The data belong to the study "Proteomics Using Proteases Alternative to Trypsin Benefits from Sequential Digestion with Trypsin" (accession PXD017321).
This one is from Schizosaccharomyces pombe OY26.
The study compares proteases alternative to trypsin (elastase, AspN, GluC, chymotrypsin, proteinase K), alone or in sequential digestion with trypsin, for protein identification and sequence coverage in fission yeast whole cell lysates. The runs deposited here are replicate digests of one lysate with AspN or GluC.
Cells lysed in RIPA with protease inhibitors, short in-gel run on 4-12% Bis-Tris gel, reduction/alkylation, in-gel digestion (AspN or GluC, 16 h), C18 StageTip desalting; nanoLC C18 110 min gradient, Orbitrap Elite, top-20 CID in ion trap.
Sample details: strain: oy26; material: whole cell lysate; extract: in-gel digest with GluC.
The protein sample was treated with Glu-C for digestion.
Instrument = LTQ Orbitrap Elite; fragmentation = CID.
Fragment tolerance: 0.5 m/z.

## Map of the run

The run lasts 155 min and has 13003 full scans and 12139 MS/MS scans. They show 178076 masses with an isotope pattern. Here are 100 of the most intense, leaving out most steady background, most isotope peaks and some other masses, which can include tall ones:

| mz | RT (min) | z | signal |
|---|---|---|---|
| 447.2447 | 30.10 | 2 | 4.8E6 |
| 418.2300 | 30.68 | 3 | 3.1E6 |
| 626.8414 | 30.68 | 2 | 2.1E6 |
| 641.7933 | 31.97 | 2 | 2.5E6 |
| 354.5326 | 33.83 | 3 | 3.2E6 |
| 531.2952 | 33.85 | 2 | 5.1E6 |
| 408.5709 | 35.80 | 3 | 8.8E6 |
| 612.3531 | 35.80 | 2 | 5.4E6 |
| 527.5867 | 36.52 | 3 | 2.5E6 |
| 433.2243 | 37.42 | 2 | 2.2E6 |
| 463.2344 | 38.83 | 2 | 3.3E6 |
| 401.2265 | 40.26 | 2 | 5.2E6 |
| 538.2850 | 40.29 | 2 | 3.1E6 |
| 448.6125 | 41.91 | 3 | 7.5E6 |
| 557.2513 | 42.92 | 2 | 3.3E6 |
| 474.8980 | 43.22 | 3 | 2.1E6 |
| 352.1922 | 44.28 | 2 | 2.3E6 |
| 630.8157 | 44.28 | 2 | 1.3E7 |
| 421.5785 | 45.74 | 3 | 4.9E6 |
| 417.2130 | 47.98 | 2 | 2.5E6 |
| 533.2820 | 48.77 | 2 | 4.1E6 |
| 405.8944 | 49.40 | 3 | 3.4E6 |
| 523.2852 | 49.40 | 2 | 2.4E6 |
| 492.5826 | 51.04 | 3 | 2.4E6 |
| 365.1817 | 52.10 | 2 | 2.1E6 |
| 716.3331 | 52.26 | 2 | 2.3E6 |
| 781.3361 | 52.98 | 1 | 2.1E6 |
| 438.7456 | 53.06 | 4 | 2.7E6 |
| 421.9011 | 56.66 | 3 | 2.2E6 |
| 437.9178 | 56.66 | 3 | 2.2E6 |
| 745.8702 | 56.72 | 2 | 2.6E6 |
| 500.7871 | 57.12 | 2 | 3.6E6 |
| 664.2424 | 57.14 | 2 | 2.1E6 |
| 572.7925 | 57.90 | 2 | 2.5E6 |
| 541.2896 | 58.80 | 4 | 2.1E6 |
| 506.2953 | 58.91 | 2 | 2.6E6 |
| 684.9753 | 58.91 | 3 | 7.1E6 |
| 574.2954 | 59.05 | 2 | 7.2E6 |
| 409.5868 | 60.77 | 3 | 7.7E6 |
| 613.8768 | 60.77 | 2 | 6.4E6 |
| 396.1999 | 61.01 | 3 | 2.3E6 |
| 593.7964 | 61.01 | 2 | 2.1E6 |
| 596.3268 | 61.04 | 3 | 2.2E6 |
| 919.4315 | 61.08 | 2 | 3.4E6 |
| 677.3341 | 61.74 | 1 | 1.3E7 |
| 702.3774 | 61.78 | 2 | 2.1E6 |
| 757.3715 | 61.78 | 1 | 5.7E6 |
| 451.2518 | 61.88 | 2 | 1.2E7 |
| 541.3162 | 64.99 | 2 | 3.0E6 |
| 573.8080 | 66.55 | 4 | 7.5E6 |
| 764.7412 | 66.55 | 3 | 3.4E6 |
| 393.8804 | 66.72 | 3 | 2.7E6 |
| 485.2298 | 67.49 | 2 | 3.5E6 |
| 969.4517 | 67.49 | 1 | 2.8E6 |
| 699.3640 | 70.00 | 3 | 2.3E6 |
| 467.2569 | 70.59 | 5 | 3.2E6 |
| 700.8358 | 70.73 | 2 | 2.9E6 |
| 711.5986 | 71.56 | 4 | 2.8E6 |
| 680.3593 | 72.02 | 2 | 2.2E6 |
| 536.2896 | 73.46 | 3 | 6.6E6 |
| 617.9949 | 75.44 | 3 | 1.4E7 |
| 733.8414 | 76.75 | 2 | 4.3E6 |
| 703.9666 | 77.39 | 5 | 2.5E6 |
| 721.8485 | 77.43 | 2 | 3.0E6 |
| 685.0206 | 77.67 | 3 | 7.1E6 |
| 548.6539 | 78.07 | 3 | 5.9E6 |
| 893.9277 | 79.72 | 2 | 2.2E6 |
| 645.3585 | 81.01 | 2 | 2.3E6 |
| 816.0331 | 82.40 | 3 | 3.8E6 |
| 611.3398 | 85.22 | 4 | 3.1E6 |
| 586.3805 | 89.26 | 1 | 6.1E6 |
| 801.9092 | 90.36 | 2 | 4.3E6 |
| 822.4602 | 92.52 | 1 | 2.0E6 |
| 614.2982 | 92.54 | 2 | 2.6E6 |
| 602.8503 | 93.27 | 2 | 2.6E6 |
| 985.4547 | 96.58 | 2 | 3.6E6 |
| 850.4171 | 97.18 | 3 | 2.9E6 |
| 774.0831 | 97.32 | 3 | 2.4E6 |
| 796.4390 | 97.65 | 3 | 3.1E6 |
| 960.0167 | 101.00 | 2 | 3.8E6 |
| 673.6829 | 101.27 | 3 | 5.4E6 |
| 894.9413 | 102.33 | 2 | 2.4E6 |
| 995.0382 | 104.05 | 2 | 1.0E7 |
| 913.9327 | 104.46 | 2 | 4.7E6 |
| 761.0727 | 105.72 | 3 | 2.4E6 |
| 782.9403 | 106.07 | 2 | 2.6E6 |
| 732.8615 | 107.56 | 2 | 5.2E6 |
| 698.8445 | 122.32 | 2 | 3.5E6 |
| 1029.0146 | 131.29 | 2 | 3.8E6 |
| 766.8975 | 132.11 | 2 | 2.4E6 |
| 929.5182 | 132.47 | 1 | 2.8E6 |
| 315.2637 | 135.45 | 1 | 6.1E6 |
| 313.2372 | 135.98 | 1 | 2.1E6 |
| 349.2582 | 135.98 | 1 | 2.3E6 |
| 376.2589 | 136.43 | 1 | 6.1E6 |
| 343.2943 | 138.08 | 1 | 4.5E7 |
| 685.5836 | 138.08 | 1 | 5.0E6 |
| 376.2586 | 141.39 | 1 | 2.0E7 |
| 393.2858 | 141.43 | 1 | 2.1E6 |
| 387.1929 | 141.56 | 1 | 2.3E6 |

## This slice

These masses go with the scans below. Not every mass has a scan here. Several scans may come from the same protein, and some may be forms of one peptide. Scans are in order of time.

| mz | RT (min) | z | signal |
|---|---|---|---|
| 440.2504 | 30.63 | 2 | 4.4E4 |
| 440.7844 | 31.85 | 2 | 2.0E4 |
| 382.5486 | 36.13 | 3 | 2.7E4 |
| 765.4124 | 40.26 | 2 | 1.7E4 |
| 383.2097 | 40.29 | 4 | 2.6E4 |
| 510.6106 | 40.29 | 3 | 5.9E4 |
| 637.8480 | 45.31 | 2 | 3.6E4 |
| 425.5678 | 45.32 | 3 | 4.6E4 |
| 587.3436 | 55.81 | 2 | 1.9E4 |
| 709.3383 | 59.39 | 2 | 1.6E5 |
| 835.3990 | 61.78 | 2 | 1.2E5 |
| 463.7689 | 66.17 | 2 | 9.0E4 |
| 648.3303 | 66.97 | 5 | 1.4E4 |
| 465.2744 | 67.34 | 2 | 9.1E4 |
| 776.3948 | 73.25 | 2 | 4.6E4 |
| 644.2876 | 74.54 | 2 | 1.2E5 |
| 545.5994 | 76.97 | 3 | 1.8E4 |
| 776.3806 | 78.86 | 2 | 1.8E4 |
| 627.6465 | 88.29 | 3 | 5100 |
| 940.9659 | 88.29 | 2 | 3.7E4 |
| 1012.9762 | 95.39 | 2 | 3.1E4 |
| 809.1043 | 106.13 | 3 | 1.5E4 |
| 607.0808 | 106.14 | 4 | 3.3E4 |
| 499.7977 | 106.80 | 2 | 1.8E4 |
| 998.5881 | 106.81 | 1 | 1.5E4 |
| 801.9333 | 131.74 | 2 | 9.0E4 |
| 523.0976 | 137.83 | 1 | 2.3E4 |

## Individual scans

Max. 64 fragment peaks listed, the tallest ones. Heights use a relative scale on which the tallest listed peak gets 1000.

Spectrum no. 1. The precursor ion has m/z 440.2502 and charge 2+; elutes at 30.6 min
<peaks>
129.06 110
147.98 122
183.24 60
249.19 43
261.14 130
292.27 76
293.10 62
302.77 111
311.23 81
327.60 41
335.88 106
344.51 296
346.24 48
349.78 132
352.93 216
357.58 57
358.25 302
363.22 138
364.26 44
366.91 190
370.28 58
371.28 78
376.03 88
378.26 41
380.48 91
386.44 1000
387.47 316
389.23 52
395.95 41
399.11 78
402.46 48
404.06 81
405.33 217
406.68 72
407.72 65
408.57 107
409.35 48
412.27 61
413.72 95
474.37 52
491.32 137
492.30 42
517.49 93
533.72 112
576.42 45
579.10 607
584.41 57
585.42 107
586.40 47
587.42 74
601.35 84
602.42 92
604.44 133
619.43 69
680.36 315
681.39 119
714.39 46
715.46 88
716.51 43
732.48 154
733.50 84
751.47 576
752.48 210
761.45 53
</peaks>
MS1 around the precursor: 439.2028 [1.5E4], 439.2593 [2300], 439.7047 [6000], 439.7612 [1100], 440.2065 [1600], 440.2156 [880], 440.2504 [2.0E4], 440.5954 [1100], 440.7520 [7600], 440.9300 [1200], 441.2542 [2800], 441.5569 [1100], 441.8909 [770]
Best hit: KAYKQLE, probability 0.99
Protein: Guanylate kinase (SPBC1198.05, Q9P6I5)
Fragment matches: y1 147.98, y2 261.14, y3 389.23, y5 680.36, y6 751.47, b3 363.22, b4 491.32, b5 619.43, b6 732.48, b6++ 366.91, y3-H2O 371.28, b2-NH3 183.24, b3-NH3 346.24, b4-NH3 474.37, b5-H2O 601.35, b5-NH3 602.42, b6-H2O 714.39, b6-NH3 715.46, b3 M+1 364.26, b4 M+1 492.30, y5 M+1 681.39, b6-NH3 M+1 716.51, b6 M+1 733.50, y6 M+1 752.48

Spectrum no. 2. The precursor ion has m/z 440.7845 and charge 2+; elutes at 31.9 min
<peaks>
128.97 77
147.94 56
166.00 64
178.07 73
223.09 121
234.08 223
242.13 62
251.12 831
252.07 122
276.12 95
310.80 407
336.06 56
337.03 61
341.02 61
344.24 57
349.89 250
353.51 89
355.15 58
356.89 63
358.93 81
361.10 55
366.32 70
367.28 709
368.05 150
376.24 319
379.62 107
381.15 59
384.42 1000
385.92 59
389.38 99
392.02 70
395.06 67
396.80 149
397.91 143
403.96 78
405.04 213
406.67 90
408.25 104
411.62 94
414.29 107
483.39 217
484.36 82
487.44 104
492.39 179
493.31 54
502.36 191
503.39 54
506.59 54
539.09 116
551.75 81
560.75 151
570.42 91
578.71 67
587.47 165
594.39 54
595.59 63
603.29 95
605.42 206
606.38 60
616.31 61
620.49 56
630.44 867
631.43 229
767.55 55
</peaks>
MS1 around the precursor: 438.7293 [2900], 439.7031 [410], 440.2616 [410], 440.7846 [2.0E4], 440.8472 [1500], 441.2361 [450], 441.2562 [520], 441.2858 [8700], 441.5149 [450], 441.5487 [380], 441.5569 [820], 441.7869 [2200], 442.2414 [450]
Best hit: LHKILKE, probability 0.95
Protein: Monothiol glutaredoxin-5, mitochondrial (grx5, Q9HDW8)
Fragment matches: y1 147.94, y2 276.12, y3 389.38, y4 502.36, y5 630.44, y6 767.55, y6++ 384.42, b2 251.12, b4 492.39, b5 605.42, b6++ 367.28, b5-H2O 587.47, a2 223.09, b4 M+1 493.31, y4 M+1 503.39, b5 M+1 606.38, y5 M+1 631.43

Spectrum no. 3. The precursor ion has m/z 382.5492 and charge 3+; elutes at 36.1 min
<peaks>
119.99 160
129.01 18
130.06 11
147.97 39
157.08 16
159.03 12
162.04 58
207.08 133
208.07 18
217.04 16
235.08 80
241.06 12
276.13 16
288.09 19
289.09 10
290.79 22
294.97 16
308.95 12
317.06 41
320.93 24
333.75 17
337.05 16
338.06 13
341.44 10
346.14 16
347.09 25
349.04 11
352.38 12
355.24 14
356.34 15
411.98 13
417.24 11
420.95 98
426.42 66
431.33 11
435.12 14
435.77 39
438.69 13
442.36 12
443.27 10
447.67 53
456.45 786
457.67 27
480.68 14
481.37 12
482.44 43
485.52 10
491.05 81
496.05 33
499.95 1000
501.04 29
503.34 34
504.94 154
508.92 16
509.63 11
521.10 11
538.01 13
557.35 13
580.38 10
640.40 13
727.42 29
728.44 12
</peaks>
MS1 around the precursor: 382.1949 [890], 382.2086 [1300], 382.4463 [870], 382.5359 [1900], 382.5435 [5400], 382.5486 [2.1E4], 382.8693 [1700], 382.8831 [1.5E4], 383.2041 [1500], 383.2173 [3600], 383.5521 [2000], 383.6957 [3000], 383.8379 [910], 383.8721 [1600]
Best hit: FSAISHKVKE, probability 0.99
Protein: Dihydroxyacetone kinase 1 (dak1, O13902)
Fragment matches: y1 147.97, y4 503.34, y5++ 320.93, y6 727.42, y7++ 420.95, y8++ 456.45, b2 235.08, b8++ 435.77, a2 207.08, b9-H2O++ or y9-H2O++ 491.05, y9++ or b9++ 499.95, imm(F) 119.99, y6 M+1 728.44

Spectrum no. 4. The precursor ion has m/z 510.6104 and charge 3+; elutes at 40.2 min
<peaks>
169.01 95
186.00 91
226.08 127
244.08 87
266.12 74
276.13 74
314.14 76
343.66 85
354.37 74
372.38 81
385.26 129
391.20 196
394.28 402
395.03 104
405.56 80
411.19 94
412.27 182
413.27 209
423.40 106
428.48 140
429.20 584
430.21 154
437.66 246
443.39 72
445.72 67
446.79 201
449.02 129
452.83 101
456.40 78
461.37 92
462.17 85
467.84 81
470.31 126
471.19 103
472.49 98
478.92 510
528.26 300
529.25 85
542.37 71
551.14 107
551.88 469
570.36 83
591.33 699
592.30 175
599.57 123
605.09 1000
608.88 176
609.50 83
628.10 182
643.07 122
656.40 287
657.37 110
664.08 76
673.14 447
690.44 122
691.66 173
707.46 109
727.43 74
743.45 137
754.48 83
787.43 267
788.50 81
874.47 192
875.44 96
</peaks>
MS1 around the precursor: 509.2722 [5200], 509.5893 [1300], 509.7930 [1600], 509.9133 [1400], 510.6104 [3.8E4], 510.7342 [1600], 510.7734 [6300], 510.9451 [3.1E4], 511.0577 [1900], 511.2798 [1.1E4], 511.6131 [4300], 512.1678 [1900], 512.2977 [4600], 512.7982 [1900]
Best hit: GQKDVKSPVTVDKE, probability 0.99
Protein: Dihydroxyacetone kinase 1 (dak1, O13902)
Fragment matches: y2 276.13, y3 391.20, y5 591.33, y6 690.44, y7 787.43, y7++ 394.28, y8 874.47, y8++ 437.66, y11++ 608.88, y12++ 673.14, b3 314.14, b4 429.20, b5 528.26, b6 656.40, b7 743.45, b7++ 372.38, b9++ 470.31, b11++ 570.36, b12++ 628.10, y10-H2O++ 542.37, y12-H2O++ 664.08, b4-H2O 411.19, b4 M+1 430.21, b5 M+1 529.25, y5 M+1 592.30, b6 M+1 657.37, y7 M+1 788.50, y8 M+1 875.44

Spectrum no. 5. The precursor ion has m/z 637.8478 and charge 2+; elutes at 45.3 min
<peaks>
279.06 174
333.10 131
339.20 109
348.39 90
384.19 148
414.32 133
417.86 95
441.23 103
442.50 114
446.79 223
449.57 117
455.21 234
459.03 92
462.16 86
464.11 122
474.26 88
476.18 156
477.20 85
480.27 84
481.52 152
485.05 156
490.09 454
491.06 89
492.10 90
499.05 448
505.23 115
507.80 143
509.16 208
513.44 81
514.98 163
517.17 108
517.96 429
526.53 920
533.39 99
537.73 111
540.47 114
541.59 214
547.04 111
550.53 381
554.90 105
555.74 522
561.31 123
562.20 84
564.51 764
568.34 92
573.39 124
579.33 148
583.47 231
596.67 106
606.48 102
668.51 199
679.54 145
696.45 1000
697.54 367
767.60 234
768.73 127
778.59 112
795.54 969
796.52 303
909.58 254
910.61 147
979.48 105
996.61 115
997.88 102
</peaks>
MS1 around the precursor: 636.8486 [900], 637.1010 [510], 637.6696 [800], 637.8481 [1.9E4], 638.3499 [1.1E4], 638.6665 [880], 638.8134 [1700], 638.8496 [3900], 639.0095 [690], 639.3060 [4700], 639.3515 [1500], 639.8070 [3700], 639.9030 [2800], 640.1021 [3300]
Best hit: KVRQAIVNSME, probability 0.99
Protein: Dihydroxyacetone kinase 1 (dak1, O13902)
Fragment matches: y2 279.06, y4 480.27, y5 579.33, b3 384.19, b5 583.47, b6 696.45, b7 795.54, b8 909.58, b9 996.61, b9++ 499.05, b10++ 564.51, y4-H2O 462.16, b6 M+1 697.54, b7 M+1 796.52, b8 M+1 910.61

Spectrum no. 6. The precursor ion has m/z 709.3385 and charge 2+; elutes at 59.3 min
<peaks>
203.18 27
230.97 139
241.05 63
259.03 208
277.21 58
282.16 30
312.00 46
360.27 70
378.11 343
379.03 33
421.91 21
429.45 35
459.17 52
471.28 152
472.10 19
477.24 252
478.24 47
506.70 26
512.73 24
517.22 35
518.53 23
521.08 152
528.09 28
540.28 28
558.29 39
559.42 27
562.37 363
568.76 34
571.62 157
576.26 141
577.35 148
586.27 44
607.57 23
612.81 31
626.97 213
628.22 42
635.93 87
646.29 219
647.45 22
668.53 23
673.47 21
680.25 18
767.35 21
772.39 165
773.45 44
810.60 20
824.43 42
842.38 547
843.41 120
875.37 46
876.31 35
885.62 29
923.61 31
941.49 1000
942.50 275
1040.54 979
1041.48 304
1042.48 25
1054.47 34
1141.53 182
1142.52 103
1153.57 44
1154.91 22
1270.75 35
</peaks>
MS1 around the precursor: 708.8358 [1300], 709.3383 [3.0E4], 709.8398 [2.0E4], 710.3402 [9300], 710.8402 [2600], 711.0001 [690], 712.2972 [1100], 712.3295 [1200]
Best hit: SGEKDEPVVVTEE, probability 0.99
Protein: ADP-ribosylation factor GTPase-activating protein glo3 (glo3, Q10367)
Fragment matches: y2 277.21, y3 378.11, y4 477.24, y5 576.26, y7 772.39, b5 517.22, b6 646.29, b8 842.38, b9 941.49, b9++ 471.28, b10 1040.54, b10++ 521.08, b11 1141.53, b11++ 571.62, b12 1270.75, b12++ 635.93, y2-H2O 259.03, y4-H2O 459.17, y5-H2O 558.29, b6-H2O 628.22, b8-H2O 824.43, b11-H2O++ 562.37, b12-H2O++ 626.97, y3 M+1 379.03, y4 M+1 478.24, b6 M+1 647.45, y7 M+1 773.45, b8 M+1 843.41, b9 M+1 942.50, b10 M+1 1041.48, b11 M+1 1142.52

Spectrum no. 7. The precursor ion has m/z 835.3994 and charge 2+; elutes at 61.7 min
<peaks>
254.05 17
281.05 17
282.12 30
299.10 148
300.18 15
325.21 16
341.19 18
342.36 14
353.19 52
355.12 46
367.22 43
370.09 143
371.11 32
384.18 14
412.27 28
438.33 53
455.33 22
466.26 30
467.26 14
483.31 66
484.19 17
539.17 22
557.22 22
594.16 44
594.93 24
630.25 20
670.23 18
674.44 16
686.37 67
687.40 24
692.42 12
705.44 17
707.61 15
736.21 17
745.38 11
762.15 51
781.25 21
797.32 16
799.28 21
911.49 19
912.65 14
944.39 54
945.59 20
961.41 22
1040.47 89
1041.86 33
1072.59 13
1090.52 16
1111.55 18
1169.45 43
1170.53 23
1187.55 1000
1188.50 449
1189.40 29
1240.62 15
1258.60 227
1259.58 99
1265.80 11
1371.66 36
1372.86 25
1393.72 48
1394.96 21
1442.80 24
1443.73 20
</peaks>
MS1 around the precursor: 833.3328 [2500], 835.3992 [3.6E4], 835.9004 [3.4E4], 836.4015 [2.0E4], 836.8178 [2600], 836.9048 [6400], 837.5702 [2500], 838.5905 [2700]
Best hit: INALAPEQPKDSEEE, probability 0.99
Protein: Monothiol glutaredoxin-5, mitochondrial (grx5, Q9HDW8)
Fragment matches: y8 961.41, y10 1187.55, y11 1258.60, y12 1371.66, y12++ 686.37, y13 1442.80, b3 299.10, b4 412.27, b5 483.31, b13 1393.72, y8-NH3 944.39, y10-H2O 1169.45, b3-NH3 282.12, b5-NH3 466.26, a5 455.33, b5 M+1 484.19, y10 M+1 1188.50, y11 M+1 1259.58, y13 M+1 1443.73

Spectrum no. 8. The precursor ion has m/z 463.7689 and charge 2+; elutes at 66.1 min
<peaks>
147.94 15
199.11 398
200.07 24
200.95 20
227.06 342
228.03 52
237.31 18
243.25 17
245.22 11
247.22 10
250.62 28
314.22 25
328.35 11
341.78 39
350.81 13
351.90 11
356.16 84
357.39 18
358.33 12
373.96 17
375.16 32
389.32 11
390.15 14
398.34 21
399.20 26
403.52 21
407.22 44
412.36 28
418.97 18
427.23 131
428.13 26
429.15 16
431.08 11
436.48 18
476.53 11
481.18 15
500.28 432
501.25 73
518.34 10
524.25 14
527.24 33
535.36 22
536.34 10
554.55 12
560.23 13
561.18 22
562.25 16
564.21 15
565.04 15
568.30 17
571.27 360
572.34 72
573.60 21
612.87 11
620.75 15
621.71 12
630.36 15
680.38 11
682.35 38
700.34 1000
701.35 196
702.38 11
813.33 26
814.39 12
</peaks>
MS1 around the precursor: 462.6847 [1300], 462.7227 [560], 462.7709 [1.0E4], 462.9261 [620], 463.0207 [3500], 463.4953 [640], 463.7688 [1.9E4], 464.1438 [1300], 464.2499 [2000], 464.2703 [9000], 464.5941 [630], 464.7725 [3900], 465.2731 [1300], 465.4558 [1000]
Best hit: LLEAPRVE, probability 0.99
Protein: Protein transport protein sec23-1 (sec231, O74873)
Fragment matches: y4 500.28, y4++ 250.62, y5 571.27, y6 700.34, y7 813.33, y7++ 407.22, b2 227.06, b3 356.16, b4 427.23, y6-H2O 682.35, a2 199.11, a4 399.20, b4 M+1 428.13, y4 M+1 501.25, y5 M+1 572.34, y6 M+1 701.35, y7 M+1 814.39

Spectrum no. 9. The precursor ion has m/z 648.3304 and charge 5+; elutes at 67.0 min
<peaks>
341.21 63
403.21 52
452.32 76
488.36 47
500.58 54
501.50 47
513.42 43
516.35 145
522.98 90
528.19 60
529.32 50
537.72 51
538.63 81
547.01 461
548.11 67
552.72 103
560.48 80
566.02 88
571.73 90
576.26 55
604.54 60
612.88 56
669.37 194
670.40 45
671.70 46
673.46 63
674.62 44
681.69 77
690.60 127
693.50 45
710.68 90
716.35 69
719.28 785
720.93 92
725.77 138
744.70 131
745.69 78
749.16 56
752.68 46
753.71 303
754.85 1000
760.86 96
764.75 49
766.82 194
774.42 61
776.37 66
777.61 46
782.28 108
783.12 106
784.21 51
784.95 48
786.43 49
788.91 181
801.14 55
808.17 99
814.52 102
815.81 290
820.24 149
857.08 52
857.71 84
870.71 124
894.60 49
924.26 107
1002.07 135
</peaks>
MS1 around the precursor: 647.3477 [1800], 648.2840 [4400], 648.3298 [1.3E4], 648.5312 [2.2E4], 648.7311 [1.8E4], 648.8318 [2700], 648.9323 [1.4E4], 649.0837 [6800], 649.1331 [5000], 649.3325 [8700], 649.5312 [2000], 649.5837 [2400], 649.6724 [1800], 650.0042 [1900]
Best hit: NLIKAEPKITKFDTMAGDGDC(cam)GTTLKRGAE, probability 0.99
Protein: Dihydroxyacetone kinase 1 (dak1, O13902)
Fragment matches: y6 673.46, y7 774.42, y13++ 690.60, y14++ 719.28, y16++ 820.24, y17++ 870.71, y21+++ 744.70, y22+++ 782.28, b3 341.21, b6 669.37, b8 894.60, b4-NH3 452.32, y16+++ or y10++ 547.01, b6 M+1 670.40

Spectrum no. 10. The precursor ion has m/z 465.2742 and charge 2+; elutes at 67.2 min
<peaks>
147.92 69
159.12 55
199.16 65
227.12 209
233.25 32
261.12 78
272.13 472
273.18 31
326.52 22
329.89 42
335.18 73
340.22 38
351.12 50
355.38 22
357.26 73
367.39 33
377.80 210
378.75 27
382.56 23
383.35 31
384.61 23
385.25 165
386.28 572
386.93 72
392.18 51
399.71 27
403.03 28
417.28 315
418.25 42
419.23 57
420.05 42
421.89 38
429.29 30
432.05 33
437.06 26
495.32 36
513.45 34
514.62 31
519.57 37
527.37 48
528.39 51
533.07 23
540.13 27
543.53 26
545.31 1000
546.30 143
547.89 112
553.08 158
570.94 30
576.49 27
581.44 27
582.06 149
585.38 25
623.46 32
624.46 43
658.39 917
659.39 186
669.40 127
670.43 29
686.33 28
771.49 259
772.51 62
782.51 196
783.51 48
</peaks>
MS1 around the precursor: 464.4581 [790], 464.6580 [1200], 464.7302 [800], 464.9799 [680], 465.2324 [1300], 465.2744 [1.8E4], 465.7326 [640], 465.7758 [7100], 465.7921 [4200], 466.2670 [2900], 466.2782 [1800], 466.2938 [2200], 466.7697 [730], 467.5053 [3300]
Best hit: SAILQRLE, probability 0.99
Protein: Guanylate kinase (SPBC1198.05, Q9P6I5)
Fragment matches: y2 261.12, y3 417.28, y4 545.31, y5 658.39, y6 771.49, y6++ 386.28, b2 159.12, b3 272.13, b4 385.25, b5 513.45, b6 669.40, b7 782.51, y4-H2O 527.37, b5-H2O 495.32, a4 357.26, y3 M+1 418.25, y4 M+1 546.30, y5 M+1 659.39, b6 M+1 670.43, y6 M+1 772.51, b7 M+1 783.51

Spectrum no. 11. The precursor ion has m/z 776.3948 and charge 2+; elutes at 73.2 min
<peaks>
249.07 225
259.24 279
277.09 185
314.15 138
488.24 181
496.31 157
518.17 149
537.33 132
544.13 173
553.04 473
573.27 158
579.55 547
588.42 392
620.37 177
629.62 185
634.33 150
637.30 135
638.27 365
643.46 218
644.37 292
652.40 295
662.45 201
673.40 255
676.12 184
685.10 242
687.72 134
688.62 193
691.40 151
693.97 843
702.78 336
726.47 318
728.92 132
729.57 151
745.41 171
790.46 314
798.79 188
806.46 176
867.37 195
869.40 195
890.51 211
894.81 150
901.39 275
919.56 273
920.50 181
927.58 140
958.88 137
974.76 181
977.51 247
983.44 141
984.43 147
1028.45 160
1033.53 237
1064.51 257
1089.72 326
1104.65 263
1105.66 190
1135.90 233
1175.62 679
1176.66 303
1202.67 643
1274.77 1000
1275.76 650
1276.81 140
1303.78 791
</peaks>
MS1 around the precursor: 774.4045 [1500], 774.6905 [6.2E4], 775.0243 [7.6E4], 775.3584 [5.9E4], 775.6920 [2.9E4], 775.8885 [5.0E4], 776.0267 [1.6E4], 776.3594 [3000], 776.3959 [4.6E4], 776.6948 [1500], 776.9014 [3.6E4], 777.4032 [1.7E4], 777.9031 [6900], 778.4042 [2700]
Best hit: TFVKTNDLNAAVEE via the M+1 peak, probability 0.90
Protein: Dihydroxyacetone kinase 1 (dak1, O13902)
Fragment matches: y2 277.09, y5 518.17, y7 745.41, b2 249.07, b6 691.40, b7 806.46, b8 919.56, b9 1033.53, b10 1104.65, b10++ 553.04, b11 1175.62, b11++ 588.42, b12 1274.77, y2-H2O 259.24, b6-H2O 673.40, b8-H2O 901.39, b8 M+1 920.50, b10 M+1 1105.66, b11 M+1 1176.66, b12 M+1 1275.76

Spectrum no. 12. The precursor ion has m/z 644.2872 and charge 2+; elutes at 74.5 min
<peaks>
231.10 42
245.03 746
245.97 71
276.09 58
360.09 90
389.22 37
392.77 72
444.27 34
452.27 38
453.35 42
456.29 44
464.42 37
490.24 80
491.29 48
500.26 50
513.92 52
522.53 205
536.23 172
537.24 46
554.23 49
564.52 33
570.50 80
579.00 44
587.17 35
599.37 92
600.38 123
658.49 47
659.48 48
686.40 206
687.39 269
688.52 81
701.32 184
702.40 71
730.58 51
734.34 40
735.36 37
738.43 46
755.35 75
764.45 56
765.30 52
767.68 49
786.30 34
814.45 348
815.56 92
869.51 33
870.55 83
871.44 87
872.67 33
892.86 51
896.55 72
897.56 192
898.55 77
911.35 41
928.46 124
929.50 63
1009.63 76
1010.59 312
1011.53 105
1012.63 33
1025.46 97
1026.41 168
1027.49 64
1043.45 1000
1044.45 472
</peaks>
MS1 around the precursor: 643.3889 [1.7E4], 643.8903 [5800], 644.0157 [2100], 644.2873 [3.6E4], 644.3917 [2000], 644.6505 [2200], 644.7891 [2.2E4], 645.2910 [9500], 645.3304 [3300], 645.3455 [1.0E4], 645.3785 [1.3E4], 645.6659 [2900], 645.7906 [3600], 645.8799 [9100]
Best hit: (ac)-MDKHFINDPE, probability 0.99
Protein: Dihydroxyacetone kinase 1 (dak1, O13902)
Fragment matches: y2 245.03, y3 360.09, y6 734.34, y7 871.44, y8++ 500.26, b4 554.23, b5 701.32, b6 814.45, b7 928.46, b8 1043.45, b8++ 522.53, b4-H2O 536.23, b7-NH3 911.35, b8-H2O 1025.46, b8-NH3 1026.41, a3 389.22, b5 M+1 702.40, b6 M+1 815.56, b7 M+1 929.50, b8-NH3 M+1 1027.49, b8 M+1 1044.45

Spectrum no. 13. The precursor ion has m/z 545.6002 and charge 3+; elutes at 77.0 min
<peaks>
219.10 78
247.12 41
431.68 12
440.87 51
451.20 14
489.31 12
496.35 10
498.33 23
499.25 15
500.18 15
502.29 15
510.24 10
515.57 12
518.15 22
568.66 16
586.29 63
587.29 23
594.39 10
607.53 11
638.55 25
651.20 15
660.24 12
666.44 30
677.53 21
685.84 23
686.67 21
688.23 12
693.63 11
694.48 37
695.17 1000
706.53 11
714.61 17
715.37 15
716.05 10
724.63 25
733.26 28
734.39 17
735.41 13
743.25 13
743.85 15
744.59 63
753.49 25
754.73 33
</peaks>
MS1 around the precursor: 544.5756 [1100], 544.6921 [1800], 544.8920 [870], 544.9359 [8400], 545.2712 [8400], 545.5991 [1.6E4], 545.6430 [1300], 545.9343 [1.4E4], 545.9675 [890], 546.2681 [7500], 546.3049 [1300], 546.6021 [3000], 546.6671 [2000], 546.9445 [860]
Best hit: FVGGSDILASMHKSGE, probability 0.90
Protein: Monothiol glutaredoxin-5, mitochondrial (grx5, Q9HDW8)
Fragment matches: y13++ 666.44, y14++ 695.17, b2 247.12, a2 219.10

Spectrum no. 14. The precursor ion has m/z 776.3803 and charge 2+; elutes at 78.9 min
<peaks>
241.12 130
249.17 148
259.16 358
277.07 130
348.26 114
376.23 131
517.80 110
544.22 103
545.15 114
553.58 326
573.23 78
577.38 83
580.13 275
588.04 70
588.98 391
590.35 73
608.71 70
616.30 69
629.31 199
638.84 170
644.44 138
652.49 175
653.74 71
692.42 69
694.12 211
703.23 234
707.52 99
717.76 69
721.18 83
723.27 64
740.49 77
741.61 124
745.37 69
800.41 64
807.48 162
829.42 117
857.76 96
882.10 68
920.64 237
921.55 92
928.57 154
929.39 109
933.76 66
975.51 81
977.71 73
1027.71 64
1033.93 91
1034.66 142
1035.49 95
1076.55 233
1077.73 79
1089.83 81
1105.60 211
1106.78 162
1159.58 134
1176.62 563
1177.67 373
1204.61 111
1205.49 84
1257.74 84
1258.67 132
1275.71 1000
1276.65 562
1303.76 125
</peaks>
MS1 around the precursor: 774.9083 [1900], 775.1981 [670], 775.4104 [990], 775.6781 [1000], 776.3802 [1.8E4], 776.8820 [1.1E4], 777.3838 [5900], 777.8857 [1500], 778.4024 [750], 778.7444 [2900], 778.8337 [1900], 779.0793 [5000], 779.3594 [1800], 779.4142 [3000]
Best hit: TFVKTN(deam)DLNAAVEE, probability 0.98
Protein: Dihydroxyacetone kinase 1 (dak1, O13902)
Fragment matches: y2 277.07, y3 376.23, y7 745.37, y9 975.51, y10 1076.55, y11 1204.61, y12 1303.76, y12++ 652.49, b2 249.17, b3 348.26, b5 577.38, b6 692.42, b7 807.48, b8 920.64, b9 1034.66, b9++ 517.80, b10 1105.60, b10++ 553.58, b11 1176.62, b11++ 588.98, b12 1275.71, y2-H2O 259.16, b11-NH3 1159.58, b12-H2O 1257.74, b12-NH3 1258.67, b8 M+1 921.55, b9 M+1 1035.49, y10 M+1 1077.73, b10 M+1 1106.78, b11 M+1 1177.67, y11 M+1 1205.49, b12 M+1 1276.65

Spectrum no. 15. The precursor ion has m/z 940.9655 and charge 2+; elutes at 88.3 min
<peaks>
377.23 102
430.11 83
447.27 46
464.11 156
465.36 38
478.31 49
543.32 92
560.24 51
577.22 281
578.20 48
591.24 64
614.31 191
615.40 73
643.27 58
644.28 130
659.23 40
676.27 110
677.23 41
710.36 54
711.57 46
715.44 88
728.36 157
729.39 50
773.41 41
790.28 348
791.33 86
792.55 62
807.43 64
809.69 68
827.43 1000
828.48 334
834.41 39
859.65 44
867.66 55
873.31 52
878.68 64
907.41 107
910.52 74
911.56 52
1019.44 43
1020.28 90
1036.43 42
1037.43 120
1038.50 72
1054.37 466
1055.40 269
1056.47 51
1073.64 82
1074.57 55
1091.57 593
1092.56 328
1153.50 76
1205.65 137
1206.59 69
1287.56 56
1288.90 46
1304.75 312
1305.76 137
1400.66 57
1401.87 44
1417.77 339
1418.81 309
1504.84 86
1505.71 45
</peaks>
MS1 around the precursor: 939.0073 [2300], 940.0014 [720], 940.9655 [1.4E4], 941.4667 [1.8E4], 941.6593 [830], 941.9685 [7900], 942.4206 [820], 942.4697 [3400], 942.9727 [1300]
Best hit: NVASDKLVTYNVLSNDE, probability 0.99
Protein: Monothiol glutaredoxin-5, mitochondrial (grx5, Q9HDW8)
Fragment matches: y3 377.23, y4 464.11, y5 577.22, y6 676.27, y7 790.28, y9 1054.37, y10 1153.50, y15++ 834.41, b7 728.36, b8 827.43, b10 1091.57, b11 1205.65, b12 1304.75, b13 1417.77, b14 1504.84, y5-NH3 560.24, y6-NH3 659.23, y7-NH3 773.41, y9-H2O 1036.43, y9-NH3 1037.43, b7-H2O 710.36, b9-H2O 910.52, b10-H2O 1073.64, b12-NH3 1287.56, b13-NH3 1400.66, y5 M+1 578.20, y6 M+1 677.23, b7 M+1 729.39, y7 M+1 791.33, b8 M+1 828.48, y9-NH3 M+1 1038.50, y9 M+1 1055.40, b10 M+1 1092.56, b11 M+1 1206.59, b12 M+1 1305.76, b13 M+1 1418.81, b14 M+1 1505.71

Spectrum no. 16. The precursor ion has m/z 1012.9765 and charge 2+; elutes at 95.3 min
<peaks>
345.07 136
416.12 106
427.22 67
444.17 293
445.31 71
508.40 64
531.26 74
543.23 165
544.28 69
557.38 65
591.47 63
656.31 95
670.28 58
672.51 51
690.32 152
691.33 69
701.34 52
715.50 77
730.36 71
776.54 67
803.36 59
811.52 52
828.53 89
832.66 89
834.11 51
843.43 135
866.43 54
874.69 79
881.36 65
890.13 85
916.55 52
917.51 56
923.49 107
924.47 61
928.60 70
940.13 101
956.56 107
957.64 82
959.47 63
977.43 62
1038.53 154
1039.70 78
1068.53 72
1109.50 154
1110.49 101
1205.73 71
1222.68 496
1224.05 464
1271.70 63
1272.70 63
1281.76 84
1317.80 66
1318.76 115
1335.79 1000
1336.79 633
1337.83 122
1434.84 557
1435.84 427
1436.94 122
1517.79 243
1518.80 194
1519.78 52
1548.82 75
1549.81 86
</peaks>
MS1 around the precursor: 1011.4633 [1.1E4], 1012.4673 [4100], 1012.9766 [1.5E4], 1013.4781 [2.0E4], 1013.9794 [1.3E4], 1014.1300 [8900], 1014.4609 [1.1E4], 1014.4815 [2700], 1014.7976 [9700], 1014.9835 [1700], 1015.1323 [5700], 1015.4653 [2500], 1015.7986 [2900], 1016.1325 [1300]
Best hit: YSEKPGNFDALIVNDDVE, probability 0.99
Protein: Guanylate kinase (SPBC1198.05, Q9P6I5)
Fragment matches: y5 591.47, y6 690.32, y7 803.36, y8 916.55, y14 1517.79, b4 508.40, b7 776.54, b8 923.49, b9 1038.53, b10 1109.50, b11 1222.68, b12 1335.79, b13 1434.84, b14 1548.82, b15++ 832.66, b16++ 890.13, b11-NH3 1205.73, b12-H2O 1317.80, b12-NH3 1318.76, y6 M+1 691.33, b8 M+1 924.47, b9 M+1 1039.70, b10 M+1 1110.49, b12 M+1 1336.79, b13 M+1 1435.84, y14 M+1 1518.80, b14 M+1 1549.81

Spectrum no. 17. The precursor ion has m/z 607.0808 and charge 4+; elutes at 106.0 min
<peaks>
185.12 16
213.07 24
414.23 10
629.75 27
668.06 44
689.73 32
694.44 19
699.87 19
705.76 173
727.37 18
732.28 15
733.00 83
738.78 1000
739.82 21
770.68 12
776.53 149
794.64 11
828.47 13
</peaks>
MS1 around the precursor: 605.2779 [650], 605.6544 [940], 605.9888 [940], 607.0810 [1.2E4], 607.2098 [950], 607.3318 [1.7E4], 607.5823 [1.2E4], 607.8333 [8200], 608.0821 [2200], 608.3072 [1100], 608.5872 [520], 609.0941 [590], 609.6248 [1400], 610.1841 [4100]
Best hit: VLVLDGLKSLADMNKTLTVHEE, probability 0.90
Protein: Dihydroxyacetone kinase 1 (dak1, O13902)
Fragment matches: y17+++ 629.75, y18+++ 668.06, y19+++ 705.76, y20+++ 738.78, y21+++ 776.53, b2 213.07

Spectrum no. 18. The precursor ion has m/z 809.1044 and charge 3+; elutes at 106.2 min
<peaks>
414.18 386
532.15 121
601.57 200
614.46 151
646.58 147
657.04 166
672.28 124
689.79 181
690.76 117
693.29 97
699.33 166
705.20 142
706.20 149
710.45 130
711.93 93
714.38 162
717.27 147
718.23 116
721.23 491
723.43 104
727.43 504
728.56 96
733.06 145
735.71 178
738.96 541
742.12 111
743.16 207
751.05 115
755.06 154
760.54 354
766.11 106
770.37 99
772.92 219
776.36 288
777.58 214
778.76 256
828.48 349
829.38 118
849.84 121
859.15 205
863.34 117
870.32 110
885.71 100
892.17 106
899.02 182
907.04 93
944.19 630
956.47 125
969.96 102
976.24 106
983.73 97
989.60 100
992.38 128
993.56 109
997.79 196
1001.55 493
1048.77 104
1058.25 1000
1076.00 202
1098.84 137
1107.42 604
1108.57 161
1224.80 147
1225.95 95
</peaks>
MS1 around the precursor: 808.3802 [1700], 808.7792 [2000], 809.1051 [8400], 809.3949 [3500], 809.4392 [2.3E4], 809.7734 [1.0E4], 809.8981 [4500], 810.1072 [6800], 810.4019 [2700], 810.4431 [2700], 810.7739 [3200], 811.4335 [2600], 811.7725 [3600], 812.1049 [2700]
Best hit: VLVLDGLKSLADMNKTLTVHEE, probability 0.90
Protein: Dihydroxyacetone kinase 1 (dak1, O13902)
Fragment matches: y3 414.18, y5 614.46, y6 727.43, y7 828.48, y8 956.47, y10++ 601.57, y13++ 751.05, y20++ 1107.42, b7 710.45, b12 1224.80, b14++ 735.71, b21+++ 760.54, y6 M+1 728.56, y7 M+1 829.38, b12 M+1 1225.95

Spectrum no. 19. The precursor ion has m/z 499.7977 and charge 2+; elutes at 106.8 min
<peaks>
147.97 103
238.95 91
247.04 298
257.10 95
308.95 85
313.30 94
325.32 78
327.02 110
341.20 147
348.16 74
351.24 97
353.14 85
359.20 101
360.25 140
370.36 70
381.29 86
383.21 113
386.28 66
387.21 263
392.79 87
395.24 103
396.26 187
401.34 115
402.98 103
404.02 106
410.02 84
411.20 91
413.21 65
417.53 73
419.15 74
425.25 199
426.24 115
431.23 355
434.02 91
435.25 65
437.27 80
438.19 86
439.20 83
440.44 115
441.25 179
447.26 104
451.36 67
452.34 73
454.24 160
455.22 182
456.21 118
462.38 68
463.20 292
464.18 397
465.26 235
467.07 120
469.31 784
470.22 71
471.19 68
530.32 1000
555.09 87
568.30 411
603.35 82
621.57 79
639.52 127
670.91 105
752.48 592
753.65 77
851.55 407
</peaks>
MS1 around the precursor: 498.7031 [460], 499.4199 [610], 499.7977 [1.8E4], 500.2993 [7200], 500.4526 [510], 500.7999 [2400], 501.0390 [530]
Best hit: AGALGVVAIVE, probability 0.99
Protein: Dihydroxyacetone kinase 1 (dak1, O13902)
Fragment matches: y1 147.97, y2 247.04, y3 360.25, y4 431.23, y5 530.32, b4 313.30, b5 370.36, b6 469.31, b7 568.30, b8 639.52, b9 752.48, b10 851.55, y4-H2O 413.21, b6-H2O 451.36, a6 441.25, b6 M+1 470.22, b9 M+1 753.65

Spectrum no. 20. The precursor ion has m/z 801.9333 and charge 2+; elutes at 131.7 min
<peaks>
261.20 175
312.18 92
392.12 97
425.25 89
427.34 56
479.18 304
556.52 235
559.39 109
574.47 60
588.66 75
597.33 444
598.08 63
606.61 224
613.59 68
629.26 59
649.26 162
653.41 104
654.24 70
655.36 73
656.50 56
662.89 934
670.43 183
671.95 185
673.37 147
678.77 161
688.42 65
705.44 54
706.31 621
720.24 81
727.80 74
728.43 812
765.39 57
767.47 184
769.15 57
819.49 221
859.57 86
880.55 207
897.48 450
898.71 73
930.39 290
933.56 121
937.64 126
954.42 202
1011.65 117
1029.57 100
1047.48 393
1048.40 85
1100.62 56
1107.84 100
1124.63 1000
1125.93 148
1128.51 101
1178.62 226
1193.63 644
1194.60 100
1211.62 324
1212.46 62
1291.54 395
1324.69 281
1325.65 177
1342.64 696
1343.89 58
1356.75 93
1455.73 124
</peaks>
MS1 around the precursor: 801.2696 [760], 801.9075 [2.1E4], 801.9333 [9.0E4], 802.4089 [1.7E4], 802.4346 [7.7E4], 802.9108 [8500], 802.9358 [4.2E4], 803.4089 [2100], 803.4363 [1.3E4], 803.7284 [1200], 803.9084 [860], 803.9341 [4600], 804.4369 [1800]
Best hit: VVLLMNNLGGLSMLE, probability 0.99
Protein: Dihydroxyacetone kinase 1 (dak1, O13902)
Fragment matches: y2 261.20, y3 392.12, y4 479.18, y6 649.26, y7 706.31, y8 819.49, y9 933.56, y10 1047.48, y11 1178.62, y12 1291.54, b3 312.18, b4 425.25, b5 556.52, b6 670.43, b8 897.48, b9 954.42, b10 1011.65, b11 1124.63, b12 1211.62, b13 1342.64, b14 1455.73, y7-H2O 688.42, y10-H2O 1029.57, b6-NH3 653.41, b7-NH3 767.47, b8-NH3 880.55, b12-H2O 1193.63, b13-H2O 1324.69, y10 M+1 1048.40, b12 M+1 1212.46

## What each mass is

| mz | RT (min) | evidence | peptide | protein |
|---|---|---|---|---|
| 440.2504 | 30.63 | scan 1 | KAYKQLE | SPBC1198.05 |
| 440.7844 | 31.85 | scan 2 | LHKILKE | grx5 |
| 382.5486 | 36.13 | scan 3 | FSAISHKVKE | dak1 |
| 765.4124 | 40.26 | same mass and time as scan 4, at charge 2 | GQKDVKSPVTVDKE | dak1 |
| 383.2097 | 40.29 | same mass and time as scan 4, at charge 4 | GQKDVKSPVTVDKE | dak1 |
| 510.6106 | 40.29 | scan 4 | GQKDVKSPVTVDKE | dak1 |
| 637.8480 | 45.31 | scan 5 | KVRQAIVNSME | dak1 |
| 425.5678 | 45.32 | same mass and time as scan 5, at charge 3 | KVRQAIVNSME | dak1 |
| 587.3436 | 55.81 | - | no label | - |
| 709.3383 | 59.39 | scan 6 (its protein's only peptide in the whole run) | SGEKDEPVVVTEE | glo3 (rests on one peptide) |
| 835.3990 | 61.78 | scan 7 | INALAPEQPKDSEEE | grx5 |
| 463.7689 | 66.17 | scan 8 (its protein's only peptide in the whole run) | LLEAPRVE | sec231 (rests on one peptide) |
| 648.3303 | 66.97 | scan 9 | NLIKAEPKITKFDTMAGDGDC(cam)GTTLKRGAE | dak1 |
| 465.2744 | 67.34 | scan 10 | SAILQRLE | SPBC1198.05 |
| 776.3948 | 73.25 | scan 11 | TFVKTNDLNAAVEE via the M+1 peak | dak1 |
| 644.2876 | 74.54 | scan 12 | (ac)-MDKHFINDPE | dak1 |
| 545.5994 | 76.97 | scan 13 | FVGGSDILASMHKSGE | grx5 |
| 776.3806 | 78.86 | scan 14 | TFVKTN(deam)DLNAAVEE | dak1 |
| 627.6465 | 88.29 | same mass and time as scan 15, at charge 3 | NVASDKLVTYNVLSNDE | grx5 |
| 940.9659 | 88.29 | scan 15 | NVASDKLVTYNVLSNDE | grx5 |
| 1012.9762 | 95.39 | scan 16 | YSEKPGNFDALIVNDDVE | SPBC1198.05 |
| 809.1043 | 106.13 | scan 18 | VLVLDGLKSLADMNKTLTVHEE | dak1 |
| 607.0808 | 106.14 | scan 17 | VLVLDGLKSLADMNKTLTVHEE | dak1 |
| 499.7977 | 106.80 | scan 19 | AGALGVVAIVE | dak1 |
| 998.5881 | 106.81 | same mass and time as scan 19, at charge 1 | AGALGVVAIVE | dak1 |
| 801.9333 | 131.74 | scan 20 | VVLLMNNLGGLSMLE | dak1 |
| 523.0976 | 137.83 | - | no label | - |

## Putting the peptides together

- Scans 1, 10 and 16: 3 peptides of Guanylate kinase (SPBC1198.05, Q9P6I5). These scans cover residues 157-164 and 172-196 of its 202 residues.
- Scans 2, 7, 13 and 15: 4 peptides of Monothiol glutaredoxin-5, mitochondrial (grx5, Q9HDW8). These scans cover residues 65-81 and 104-141 of its 146 residues.
- Scans 3, 4, 5, 9, 11, 12, 14, 17, 18, 19 and 20: 9 peptides of Dihydroxyacetone kinase 1 (dak1, O13902). These scans cover residues 1-32, 265-289, 371-425, 523-536 and 566-576 of its 580 residues.